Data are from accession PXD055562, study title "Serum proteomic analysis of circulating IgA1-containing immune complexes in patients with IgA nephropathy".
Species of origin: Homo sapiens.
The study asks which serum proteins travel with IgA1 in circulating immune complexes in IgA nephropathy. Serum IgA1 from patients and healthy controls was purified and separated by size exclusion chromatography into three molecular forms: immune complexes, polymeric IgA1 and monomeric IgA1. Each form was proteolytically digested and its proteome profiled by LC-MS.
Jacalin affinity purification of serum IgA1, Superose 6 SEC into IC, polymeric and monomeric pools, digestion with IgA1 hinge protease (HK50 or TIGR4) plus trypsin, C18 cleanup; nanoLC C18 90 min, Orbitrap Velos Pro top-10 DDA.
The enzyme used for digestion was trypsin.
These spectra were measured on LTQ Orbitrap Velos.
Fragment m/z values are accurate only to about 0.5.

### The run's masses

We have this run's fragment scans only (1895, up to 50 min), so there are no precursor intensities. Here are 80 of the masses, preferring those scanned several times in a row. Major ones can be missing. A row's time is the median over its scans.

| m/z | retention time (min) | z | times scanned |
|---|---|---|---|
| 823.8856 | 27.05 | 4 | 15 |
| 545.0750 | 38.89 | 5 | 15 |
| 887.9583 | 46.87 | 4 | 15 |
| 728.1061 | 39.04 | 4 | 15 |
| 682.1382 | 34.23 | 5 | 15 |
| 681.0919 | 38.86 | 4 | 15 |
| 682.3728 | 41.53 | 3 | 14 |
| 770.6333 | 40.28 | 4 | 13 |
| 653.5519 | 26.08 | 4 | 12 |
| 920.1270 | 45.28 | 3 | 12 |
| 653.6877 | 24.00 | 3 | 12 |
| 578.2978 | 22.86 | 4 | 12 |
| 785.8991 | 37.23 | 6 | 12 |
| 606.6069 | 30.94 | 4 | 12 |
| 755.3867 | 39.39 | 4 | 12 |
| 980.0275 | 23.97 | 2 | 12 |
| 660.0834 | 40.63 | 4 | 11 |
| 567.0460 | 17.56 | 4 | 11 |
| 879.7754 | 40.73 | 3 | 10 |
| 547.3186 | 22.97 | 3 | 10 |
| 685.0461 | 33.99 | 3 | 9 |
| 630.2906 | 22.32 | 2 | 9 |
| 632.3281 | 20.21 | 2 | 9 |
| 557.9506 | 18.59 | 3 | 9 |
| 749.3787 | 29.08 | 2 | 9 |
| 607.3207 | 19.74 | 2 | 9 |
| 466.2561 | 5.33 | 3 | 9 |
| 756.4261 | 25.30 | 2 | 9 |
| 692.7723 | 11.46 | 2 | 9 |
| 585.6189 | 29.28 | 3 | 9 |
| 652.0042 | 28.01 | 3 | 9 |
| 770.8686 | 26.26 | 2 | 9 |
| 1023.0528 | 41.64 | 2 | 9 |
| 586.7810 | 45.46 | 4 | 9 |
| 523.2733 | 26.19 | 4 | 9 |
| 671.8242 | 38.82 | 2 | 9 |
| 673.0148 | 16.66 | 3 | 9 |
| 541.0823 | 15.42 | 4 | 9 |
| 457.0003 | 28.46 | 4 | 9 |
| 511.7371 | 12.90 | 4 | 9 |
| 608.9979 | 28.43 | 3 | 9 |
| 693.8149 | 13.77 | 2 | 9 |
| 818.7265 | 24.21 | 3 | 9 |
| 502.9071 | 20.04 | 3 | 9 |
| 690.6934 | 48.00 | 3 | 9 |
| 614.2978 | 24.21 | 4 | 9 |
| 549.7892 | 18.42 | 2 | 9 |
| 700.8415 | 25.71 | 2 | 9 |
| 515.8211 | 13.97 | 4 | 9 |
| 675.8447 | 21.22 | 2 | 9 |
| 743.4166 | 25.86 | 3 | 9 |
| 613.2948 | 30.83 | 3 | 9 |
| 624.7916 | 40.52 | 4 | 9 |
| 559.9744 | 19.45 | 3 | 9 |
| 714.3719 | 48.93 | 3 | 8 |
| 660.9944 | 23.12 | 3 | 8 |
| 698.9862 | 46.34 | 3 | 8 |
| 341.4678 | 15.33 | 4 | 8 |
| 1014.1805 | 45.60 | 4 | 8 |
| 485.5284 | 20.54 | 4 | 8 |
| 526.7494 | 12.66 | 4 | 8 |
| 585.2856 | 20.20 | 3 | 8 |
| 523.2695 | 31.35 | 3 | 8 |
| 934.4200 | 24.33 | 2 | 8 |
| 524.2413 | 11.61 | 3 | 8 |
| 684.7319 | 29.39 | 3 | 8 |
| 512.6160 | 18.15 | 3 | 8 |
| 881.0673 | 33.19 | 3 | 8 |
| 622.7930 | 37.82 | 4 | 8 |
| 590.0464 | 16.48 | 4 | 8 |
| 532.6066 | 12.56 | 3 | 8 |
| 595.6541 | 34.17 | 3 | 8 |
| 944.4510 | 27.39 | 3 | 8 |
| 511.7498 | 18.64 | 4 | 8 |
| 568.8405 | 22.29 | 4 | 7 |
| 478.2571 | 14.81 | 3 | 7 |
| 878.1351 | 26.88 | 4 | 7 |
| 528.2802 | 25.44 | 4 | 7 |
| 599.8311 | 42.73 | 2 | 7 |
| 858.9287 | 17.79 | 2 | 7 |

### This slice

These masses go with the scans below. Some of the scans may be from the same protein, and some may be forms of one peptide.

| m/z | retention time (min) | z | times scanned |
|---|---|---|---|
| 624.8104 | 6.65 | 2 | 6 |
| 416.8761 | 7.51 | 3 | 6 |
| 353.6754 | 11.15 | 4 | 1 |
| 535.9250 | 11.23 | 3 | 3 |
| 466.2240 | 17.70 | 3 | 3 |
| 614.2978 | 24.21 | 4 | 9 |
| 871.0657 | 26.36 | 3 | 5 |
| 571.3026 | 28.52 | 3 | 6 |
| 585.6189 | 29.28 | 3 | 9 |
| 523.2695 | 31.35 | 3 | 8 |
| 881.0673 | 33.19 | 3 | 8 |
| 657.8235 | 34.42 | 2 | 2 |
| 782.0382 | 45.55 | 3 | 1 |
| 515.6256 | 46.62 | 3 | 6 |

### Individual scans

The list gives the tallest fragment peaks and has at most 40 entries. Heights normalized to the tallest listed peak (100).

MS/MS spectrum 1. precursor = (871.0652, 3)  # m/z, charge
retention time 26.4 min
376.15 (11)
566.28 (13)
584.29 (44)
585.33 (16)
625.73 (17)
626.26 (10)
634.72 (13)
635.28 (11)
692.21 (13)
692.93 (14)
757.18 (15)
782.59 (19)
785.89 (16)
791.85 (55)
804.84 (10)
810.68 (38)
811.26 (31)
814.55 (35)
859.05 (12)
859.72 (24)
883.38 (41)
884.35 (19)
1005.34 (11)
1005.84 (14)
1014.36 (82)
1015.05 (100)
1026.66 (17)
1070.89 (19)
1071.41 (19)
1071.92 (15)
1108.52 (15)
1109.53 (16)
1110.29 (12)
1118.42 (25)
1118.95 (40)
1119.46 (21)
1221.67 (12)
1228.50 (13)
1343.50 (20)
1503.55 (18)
Top hit: AVGDKLPECEADDGCPKPPEIAHGY (prob. 90%)
Annotation: 1014.36 [y19(2+)] | 791.85 [b23(3+) or b16-18(2+)] | 584.29 [b6] | 883.38 [y8] | 1118.95 [b22(2+)] | 810.68 [b24(3+)] | 814.55 [y23(3+)] | 1343.50 [b13] | 1071.41 [y20(2+)] | 884.35 [y8 isotope] | 1503.55 [b15] | 1026.66 [b20(2+)] | 625.73 [y12-18(2+)] | 585.33 [b6 isotope] | 1109.53 [b22-18(2+)] | 757.18 [y21(3+)] | 1108.52 [y10] | 634.72 [y12(2+)] | 1228.50 [b12] | 566.28 [b6-18] | 1005.34 [y19-18(2+)] | 376.15 [y3]

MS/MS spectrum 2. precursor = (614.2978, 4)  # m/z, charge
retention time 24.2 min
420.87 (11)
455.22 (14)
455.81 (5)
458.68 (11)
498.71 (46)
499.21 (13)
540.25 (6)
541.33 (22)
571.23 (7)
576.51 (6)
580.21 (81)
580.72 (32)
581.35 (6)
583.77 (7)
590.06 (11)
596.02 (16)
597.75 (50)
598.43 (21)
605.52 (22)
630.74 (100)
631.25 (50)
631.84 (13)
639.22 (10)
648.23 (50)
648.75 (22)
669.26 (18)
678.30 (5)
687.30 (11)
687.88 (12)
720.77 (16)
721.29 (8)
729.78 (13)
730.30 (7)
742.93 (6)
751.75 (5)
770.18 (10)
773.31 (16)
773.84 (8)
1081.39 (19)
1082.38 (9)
Top hit: KTFYEPGEEITYSCKPGYVSR (prob. 99%)
Annotation: 630.74 [y11(2+)] | 580.21 [y10(2+)] | 597.75 [b10(2+)] | 648.23 [b11(2+)] | 498.71 [y9(2+)] | 541.33 [b9(2+)] | 1081.39 [b9] | 669.26 [b5] | 596.02 [y16(3+)] | 773.31 [b13(2+)] | 455.22 [y8(2+)] | 729.78 [b12(2+)] | 420.87 [y11(3+)] | 458.68 [y12(3+)] | 687.30 [y12(2+)] | 639.22 [y17(3+) or b11-18(2+)] | 1082.38 [b9 isotope] | 571.23 [y10-18(2+)] | 742.93 [y13-18(2+)] | 540.25 [b4] | 751.75 [y13(2+)]

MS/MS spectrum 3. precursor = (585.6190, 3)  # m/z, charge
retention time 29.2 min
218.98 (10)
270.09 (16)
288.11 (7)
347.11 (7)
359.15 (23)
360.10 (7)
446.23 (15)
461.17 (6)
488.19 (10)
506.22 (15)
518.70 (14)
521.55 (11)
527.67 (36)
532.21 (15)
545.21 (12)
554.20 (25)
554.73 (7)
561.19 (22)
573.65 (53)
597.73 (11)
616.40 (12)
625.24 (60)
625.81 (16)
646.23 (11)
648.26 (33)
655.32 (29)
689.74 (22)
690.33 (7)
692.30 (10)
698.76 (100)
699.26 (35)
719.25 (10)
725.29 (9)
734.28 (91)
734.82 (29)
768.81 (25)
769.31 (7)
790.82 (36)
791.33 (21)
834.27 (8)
Top hit: SSLAFWKTDASDVKPC (prob. 99%)
Annotation: 698.76 [y12(2+)] | 734.28 [y13(2+)] | 625.24 [y11(2+)] | 790.82 [y14(2+)] | 527.67 [y14(3+)] | 648.26 [y6] | 655.32 [b12(2+)] | 768.81 [b14(2+)] | 554.20 [b10(2+)] | 359.15 [b4] | 561.19 [y5] | 689.74 [y12-18(2+)] | 270.09 [b3-18] | 506.22 [b5] | 532.21 [y10(2+)] | 446.23 [y4] | 518.70 [b9(2+)] | 616.40 [y11-18(2+)] | 545.21 [b10-18(2+) or b15(3+)] | 646.23 [b12-18(2+)] | 597.73 [b11(2+)] | 719.25 [y7] | 488.19 [b5-18] | 218.98 [y2] | 692.30 [b6] | 725.29 [y13-18(2+)] | 834.27 [y8 or y15(2+)] | 288.11 [b3] | 347.11 [y3] | 461.17 [b8(2+)]

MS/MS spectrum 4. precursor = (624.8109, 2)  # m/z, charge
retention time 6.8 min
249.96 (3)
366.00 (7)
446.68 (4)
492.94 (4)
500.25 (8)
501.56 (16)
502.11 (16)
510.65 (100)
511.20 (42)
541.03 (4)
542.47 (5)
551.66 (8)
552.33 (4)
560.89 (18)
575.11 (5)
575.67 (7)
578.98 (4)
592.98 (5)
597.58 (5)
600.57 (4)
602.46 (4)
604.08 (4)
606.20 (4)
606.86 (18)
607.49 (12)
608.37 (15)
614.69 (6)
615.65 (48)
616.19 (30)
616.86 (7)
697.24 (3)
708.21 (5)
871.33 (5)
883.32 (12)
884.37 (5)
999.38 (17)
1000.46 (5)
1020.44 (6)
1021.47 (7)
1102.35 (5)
Top hit: VEHSVRYQCK (prob. 99%)
Annotation: 510.65 [y8(2+)] | 615.65 [precursor-18(2+)] | 999.38 [b8] | 501.56 [y8-18(2+)] | 883.32 [y7] | 500.25 [b8(2+)] | 551.66 [b9(2+)] | 366.00 [b3] | 1020.44 [y8] | 884.37 [y7 isotope] | 708.21 [b6] | 871.33 [b7] | 1000.46 [b8 isotope] | 575.11 [y9(2+)] | 1102.35 [b9] | 541.03 [y4] | 697.24 [y5] | 249.96 [y2]

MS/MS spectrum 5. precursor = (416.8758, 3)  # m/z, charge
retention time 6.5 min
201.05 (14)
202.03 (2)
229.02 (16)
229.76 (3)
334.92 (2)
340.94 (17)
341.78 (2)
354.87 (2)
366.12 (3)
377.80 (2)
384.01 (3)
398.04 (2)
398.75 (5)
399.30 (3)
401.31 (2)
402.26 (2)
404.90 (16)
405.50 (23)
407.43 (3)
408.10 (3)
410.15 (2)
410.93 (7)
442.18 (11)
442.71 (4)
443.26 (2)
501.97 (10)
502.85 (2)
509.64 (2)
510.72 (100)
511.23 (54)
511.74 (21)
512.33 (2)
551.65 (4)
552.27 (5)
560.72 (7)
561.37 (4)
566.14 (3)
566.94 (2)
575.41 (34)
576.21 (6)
Same neutral mass as scan 4, in a different charge state and at about the same time. The peaks in common include that scan's b3, y8(2+) and y9(2+).
Top hit: VEHSVRYQCK (prob. 99%)
Annotation: 510.72 [y8(2+)] | 575.41 [y9(2+)] | 340.94 [y8(3+) or y5-17(2+)] | 229.02 [b2] | 201.05 [a2] | 442.18 [y7(2+)] | 501.97 [y8-18(2+)] | 398.75 [y6(2+)] | 552.27 [b5] | 366.12 [b3]

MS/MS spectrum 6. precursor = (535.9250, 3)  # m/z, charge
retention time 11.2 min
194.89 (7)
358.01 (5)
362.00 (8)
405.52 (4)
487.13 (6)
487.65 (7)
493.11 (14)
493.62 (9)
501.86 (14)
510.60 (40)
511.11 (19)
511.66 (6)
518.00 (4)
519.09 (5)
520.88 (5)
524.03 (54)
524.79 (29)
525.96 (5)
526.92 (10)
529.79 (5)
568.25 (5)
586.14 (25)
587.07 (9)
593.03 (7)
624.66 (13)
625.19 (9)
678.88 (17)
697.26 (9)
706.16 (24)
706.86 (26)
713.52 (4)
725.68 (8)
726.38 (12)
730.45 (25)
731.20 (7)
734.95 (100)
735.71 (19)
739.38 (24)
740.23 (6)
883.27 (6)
Relative to scan 4, this peptide measures about 357.15 Da heavier. The peaks in common include that scan's y5, y7 and y8(2+). Moved by the same mass, divided by the ion's charge: that scan's b8(2+) to 678.88 (b11(2+) here), b9(2+) to 730.45 (b12(2+) here).
Top hit: HGYVEHSVRYQCK (prob. 99%)
Annotation: 734.95 [y12(2+)] | 524.03 [y4-17 or b9-18(2+)] | 510.60 [y8(2+)] | 730.45 [b12(2+)] | 586.14 [b5] | 706.16 [y11(2+)] | 678.88 [b11(2+)] | 501.86 [y8-18(2+)] | 624.66 [y10(2+)] | 587.07 [b5 isotope] | 697.26 [y5] | 362.00 [b6(2+)] | 194.89 [b2] | 883.27 [y7] | 568.25 [b5-18] | 358.01 [b3] | 405.52 [b7(2+)]

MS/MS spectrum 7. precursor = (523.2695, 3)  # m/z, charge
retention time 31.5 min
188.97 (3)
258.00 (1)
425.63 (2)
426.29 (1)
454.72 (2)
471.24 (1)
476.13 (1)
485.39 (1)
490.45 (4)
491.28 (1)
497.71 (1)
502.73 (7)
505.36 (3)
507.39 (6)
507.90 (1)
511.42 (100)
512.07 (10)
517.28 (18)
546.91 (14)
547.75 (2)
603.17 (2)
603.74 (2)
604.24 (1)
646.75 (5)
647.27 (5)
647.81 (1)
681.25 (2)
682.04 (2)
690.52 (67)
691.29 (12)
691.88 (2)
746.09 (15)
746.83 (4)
Top hit: STSSLLEACTFRRP (prob. 90%)
Annotation: 690.52 [y12(2+)] | 517.28 [precursor-18(3+)] | 546.91 [y9(2+)] | 646.75 [y11(2+)] | 490.45 [y8(2+)] | 188.97 [b2]

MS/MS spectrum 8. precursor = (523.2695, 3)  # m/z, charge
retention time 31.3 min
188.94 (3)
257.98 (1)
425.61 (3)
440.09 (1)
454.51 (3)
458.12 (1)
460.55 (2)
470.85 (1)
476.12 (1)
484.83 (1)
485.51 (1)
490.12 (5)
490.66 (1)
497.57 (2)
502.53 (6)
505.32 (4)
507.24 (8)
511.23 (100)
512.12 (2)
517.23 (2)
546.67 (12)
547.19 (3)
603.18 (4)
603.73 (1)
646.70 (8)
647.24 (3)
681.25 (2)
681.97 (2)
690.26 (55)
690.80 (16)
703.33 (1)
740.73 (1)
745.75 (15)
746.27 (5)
The same precursor as scan 7 and at about the same time. The peaks in common include scan 7's b2, y8(2+), y9(2+), y11(2+) and y12(2+).
Top hit: STSSLLEACTFRRP (prob. 99%)
Annotation: 690.26 [y12(2+)] | 546.67 [y9(2+)] | 646.70 [y11(2+)] | 490.12 [y8(2+)] | 603.18 [y10(2+)] | 188.94 [b2]

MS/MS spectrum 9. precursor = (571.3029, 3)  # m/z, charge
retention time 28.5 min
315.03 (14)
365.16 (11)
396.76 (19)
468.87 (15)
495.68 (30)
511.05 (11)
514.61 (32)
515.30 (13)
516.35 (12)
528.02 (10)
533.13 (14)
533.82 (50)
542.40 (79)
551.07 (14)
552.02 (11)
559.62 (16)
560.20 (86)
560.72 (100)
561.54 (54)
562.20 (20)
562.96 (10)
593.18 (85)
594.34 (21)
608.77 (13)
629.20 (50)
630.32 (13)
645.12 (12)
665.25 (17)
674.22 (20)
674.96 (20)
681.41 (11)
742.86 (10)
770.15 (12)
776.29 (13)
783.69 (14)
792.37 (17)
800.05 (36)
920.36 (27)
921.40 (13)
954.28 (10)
Top hit: LGGHLDAKGSFPWQAK (prob. 99%)
Annotation: 560.72 [y10(2+)] | 593.18 [b6] | 542.40 [b11(2+)] | 629.20 [y5] | 800.05 [y15(2+)] | 514.61 [y14(3+)] | 920.36 [y8] | 594.34 [b6 isotope] | 674.22 [y12(2+)] | 396.76 [b8(2+)] | 792.37 [b8] | 468.87 [b10(2+)] | 315.03 [y5(2+)] | 776.29 [y6] | 921.40 [y8 isotope] | 630.32 [y5 isotope] | 365.16 [b4] | 742.86 [y13(2+)]

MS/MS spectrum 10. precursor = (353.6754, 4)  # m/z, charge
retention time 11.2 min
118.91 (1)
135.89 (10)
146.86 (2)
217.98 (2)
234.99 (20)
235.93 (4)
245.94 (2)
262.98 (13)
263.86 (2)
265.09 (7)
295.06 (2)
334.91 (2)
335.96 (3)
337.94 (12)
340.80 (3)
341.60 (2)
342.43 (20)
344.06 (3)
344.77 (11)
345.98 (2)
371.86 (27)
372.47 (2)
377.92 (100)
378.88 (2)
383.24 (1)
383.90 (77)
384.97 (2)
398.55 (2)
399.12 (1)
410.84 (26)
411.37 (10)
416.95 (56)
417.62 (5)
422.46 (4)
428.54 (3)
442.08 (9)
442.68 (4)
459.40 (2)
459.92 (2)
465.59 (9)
Top hit: YVEHSVRYQCK (prob. 95%)
Annotation: 383.90 [y9(3+)] | 416.95 [y10(3+)] | 262.98 [b2] | 442.08 [y7(2+)] | 265.09 [b4(2+)]

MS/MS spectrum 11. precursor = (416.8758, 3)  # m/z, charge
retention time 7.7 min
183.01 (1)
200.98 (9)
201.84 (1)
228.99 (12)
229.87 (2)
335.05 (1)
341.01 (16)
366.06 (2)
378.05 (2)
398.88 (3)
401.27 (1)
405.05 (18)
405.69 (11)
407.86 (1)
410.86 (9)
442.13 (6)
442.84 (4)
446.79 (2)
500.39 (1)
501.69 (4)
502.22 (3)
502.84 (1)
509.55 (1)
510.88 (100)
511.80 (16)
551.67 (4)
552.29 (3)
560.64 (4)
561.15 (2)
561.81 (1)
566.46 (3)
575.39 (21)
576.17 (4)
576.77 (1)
The same precursor as scan 5. The peaks in common include that scan's b2, b3, b5, y6(2+), y7(2+), y8(2+) and y9(2+).
Top hit: VEHSVRYQCK (prob. 99%)
Annotation: 510.88 [y8(2+)] | 575.39 [y9(2+)] | 341.01 [y8(3+)] | 228.99 [b2] | 200.98 [a2] | 410.86 [precursor-18(3+)] | 442.13 [y7(2+)] | 501.69 [y8-18(2+)] | 551.67 [b9(2+)] | 552.29 [b5] | 398.88 [y6(2+)] | 378.05 [y3] | 366.06 [b3]

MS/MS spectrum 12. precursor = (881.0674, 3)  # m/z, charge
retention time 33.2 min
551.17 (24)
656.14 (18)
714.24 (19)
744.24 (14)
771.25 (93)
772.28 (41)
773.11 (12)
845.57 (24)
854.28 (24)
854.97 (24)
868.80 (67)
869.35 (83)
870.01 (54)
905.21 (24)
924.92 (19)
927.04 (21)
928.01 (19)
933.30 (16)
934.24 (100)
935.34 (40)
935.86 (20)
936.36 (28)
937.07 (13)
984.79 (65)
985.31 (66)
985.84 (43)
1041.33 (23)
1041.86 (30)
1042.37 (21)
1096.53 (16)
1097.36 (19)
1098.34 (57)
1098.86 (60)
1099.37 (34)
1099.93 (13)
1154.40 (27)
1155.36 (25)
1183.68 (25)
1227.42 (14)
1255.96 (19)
Top hit: MGSGLNLCEPNNKEGYYGYTGAFR (prob. 99%)
Annotation: 934.24 [y8] | 771.25 [y7] | 869.35 [y15(2+)] | 984.79 [y17(2+)] | 1098.86 [y19(2+)] | 772.28 [y7 isotope] | 935.34 [y8 isotope] | 1041.86 [y18(2+)] | 1154.40 [y10] | 1183.68 [y21(2+)] | 854.28 [b16(2+)] | 905.21 [b9] | 551.17 [y5] | 927.04 [b17-18(2+)] | 935.86 [b17(2+)] | 1255.96 [y23(2+)] | 714.24 [y6] | 1097.36 [y9] | 933.30 [y16(2+)] | 1096.53 [b20(2+)] | 744.24 [b14(2+)] | 1227.42 [y22(2+)]

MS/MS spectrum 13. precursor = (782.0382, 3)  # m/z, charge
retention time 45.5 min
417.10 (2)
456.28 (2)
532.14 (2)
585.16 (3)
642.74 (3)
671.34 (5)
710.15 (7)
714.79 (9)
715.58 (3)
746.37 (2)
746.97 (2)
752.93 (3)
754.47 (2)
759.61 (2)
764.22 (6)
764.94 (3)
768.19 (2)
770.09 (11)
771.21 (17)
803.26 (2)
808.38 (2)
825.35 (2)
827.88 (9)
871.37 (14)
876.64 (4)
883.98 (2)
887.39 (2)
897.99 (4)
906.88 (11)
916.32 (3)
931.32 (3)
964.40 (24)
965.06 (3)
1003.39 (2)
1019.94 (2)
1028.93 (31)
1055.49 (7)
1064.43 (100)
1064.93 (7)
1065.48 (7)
Top hit: SEAEDASLLSFMQGYMKHATK (prob. 99%)
Annotation: 1064.43 [y19(2+)] | 1028.93 [y18(2+)] | 964.40 [y17(2+)] | 771.21 [y13(2+)] | 871.37 [y15(2+)] | 906.88 [y16(2+)] | 827.88 [y14(2+)] | 714.79 [y12(2+)] | 671.34 [y11(2+)] | 585.16 [b6-18] | 916.32 [b9] | 532.14 [b5] | 803.26 [b8] | 417.10 [b4] | 456.28 [y4] | 1003.39 [b10]

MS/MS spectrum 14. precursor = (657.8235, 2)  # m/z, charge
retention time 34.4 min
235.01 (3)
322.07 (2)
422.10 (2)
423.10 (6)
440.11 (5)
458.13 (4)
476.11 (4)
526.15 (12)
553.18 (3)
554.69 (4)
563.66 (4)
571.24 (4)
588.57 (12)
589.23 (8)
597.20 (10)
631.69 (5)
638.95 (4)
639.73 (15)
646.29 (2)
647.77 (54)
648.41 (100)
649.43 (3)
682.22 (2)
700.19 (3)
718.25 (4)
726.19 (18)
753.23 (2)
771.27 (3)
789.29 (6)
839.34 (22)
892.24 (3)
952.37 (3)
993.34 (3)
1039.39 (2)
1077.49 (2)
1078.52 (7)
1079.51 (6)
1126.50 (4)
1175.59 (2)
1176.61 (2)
Top hit: STSSLLEACTFR (prob. 99%)
Annotation: 648.41 [precursor-18(2+)] | 839.34 [y7] | 726.19 [y6] | 526.15 [y4] | 597.20 [y5] | 589.23 [b6] | 789.29 [b8] | 423.10 [y3] | 571.24 [b6-18] | 458.13 [b5-18] | 476.11 [b5] | 718.25 [b7] | 1126.50 [y10] | 563.66 [y10(2+)] | 554.69 [y10-18(2+)] | 892.24 [b9] | 952.37 [y8] | 700.19 [b7-18] | 993.34 [b10] | 771.27 [b8-18] | 322.07 [y2] | 1039.39 [y9]

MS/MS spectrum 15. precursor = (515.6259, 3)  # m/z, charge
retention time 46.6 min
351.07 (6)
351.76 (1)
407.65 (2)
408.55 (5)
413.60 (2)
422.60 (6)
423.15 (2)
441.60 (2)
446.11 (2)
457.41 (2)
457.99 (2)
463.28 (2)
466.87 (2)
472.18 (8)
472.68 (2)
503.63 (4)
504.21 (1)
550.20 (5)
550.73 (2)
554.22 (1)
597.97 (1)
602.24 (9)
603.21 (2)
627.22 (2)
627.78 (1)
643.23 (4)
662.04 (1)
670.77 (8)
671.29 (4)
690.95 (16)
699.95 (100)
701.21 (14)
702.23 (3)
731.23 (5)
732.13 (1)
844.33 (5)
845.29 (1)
Top hit: none found

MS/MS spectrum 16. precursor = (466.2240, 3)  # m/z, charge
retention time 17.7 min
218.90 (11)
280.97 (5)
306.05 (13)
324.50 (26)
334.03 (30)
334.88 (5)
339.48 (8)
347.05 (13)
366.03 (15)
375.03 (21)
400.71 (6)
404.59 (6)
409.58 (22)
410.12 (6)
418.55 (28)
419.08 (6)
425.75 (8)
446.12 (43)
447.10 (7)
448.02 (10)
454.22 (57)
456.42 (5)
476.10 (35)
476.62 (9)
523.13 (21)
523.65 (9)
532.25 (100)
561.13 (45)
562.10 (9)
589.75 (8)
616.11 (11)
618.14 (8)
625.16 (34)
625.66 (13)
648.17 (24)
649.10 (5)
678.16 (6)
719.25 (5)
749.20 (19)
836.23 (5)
Against scan 3, this peptide measures about 358.19 Da lighter. Shared peaks include scan 3's y2, y3, y4, y5, y6, y7, y10(2+) and y11(2+). Shifted by that mass, divided by the ion's charge: that scan's b6 to 334.03 (b2 here), b9(2+) to 339.48 (b5(2+) here), b10(2+) to 375.03 (b6(2+) here), b11(2+) to 418.55 (b7(2+) here), b12(2+) to 476.10 (b8(2+) here).
Top hit: FWKTDASDVKPC (prob. 99%)
Annotation: 532.25 [y10(2+)] | 561.13 [y5] | 446.12 [y4] | 476.10 [b8(2+)] | 625.16 [y11(2+)] | 334.03 [b2] | 418.55 [b7(2+)] | 324.50 [y6(2+)] | 648.17 [y6] | 523.13 [y10-18(2+)] | 375.03 [b6(2+)] | 749.20 [b6] | 366.03 [b6-18(2+)] | 347.05 [y3] | 306.05 [a2] | 218.90 [y2] | 562.10 [y5 isotope] | 589.75 [b10(2+)] | 339.48 [b5(2+)] | 447.10 [y4 isotope] | 678.16 [b5] | 836.23 [b7] | 649.10 [y6 isotope] | 280.97 [y5(2+)] | 719.25 [y7]

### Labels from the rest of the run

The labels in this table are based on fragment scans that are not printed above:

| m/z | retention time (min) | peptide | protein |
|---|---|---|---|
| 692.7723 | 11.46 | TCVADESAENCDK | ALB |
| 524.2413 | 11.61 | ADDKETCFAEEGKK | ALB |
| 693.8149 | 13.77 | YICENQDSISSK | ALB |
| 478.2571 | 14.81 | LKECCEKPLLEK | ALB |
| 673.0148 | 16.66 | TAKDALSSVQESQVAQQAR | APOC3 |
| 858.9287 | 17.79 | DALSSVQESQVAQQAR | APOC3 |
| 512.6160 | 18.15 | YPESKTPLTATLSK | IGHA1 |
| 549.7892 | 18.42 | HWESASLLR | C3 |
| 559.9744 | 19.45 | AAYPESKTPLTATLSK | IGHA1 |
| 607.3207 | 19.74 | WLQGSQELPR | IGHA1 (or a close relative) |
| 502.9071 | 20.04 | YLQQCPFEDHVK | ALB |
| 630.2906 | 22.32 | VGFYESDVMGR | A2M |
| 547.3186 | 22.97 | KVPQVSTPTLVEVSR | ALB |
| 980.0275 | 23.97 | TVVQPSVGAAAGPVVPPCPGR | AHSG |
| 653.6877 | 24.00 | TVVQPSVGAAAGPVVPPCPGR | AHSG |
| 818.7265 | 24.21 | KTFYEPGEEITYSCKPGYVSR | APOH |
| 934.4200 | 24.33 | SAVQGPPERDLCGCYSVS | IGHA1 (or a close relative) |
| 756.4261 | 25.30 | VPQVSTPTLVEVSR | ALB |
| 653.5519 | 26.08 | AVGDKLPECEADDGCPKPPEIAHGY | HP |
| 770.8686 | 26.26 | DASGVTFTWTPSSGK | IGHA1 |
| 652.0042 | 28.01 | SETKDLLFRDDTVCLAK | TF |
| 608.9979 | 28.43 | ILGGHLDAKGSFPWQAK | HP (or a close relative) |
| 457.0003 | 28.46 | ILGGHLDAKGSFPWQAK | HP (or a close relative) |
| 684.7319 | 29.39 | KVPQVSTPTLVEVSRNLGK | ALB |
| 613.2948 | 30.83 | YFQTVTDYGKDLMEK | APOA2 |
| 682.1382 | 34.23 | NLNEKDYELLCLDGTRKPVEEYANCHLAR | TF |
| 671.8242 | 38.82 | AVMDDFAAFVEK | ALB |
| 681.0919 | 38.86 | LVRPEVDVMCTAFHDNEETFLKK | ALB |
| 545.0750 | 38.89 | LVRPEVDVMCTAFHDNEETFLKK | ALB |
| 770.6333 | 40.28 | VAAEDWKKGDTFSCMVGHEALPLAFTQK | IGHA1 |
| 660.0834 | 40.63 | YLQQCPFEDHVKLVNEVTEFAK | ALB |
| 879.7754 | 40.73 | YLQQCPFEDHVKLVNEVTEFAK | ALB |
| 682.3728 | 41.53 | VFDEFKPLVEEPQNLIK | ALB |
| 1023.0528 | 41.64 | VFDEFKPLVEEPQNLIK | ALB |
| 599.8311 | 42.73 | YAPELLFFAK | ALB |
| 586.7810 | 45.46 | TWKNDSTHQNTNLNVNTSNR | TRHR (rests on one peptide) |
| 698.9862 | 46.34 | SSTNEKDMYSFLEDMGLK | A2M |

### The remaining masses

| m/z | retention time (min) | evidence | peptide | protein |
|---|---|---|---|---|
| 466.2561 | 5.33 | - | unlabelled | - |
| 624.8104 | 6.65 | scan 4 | VEHSVRYQCK | HP |
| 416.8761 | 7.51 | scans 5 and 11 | VEHSVRYQCK | HP |
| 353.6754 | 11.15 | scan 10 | YVEHSVRYQCK | HP |
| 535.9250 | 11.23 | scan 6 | HGYVEHSVRYQCK | HP |
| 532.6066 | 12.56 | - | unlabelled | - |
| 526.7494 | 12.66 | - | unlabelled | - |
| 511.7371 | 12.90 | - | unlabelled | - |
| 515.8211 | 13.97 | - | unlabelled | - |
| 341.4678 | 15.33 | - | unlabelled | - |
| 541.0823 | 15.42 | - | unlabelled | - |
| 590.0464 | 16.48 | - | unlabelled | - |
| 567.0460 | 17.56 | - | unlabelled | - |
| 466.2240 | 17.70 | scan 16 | FWKTDASDVKPC | APOH |
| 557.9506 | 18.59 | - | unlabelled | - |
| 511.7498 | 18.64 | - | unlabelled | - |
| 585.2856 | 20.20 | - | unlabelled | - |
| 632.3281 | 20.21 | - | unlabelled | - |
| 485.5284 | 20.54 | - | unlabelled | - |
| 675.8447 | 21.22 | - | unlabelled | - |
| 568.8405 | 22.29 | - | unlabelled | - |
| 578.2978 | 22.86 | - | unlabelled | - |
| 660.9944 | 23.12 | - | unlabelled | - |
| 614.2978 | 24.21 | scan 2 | KTFYEPGEEITYSCKPGYVSR | APOH |
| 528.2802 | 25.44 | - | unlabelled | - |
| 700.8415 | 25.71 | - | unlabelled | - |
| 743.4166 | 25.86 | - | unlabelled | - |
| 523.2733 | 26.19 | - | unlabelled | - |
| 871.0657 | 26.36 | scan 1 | AVGDKLPECEADDGCPKPPEIAHGY | HP |
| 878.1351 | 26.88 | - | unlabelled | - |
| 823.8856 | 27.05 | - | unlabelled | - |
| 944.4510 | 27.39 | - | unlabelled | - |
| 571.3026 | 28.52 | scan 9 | LGGHLDAKGSFPWQAK | HP (or a close relative) |
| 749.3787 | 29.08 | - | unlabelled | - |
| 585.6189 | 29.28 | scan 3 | SSLAFWKTDASDVKPC | APOH |
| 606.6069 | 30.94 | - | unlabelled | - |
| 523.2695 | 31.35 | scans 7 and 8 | STSSLLEACTFRRP | TF |
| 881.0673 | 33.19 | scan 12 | MGSGLNLCEPNNKEGYYGYTGAFR | TF |
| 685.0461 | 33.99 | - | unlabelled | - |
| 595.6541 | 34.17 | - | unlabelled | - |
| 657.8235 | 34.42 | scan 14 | STSSLLEACTFR | TF |
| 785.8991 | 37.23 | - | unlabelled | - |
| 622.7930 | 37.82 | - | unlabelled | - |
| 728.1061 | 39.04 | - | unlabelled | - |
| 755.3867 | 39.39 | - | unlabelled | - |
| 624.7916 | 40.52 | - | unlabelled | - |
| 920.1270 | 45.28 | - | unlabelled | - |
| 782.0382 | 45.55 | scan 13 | SEAEDASLLSFMQGYMKHATK | APOC3 |
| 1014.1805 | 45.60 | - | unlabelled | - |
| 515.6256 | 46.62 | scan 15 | unlabelled | - |
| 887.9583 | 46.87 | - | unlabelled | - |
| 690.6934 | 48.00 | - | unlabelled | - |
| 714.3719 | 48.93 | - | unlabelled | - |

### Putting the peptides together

- Scans 1, 4, 5, 6, 9, 10 and 11: 5 peptides of Haptoglobin (HP, P00738). These scans cover residues 41-53, 78-102 and 163-178 of its 406 residues. 1 of the peptides could also come from a close relative.
- Scans 2, 3 and 16: 3 peptides of Beta-2-glycoprotein 1 (APOH, P02749). These scans cover residues 38-58 and 330-345 of its 345 residues.
- Scans 7, 8, 12 and 14: 3 peptides of Serotransferrin (TF, P02787). These scans cover residues 518-541 and 685-698 of its 698 residues.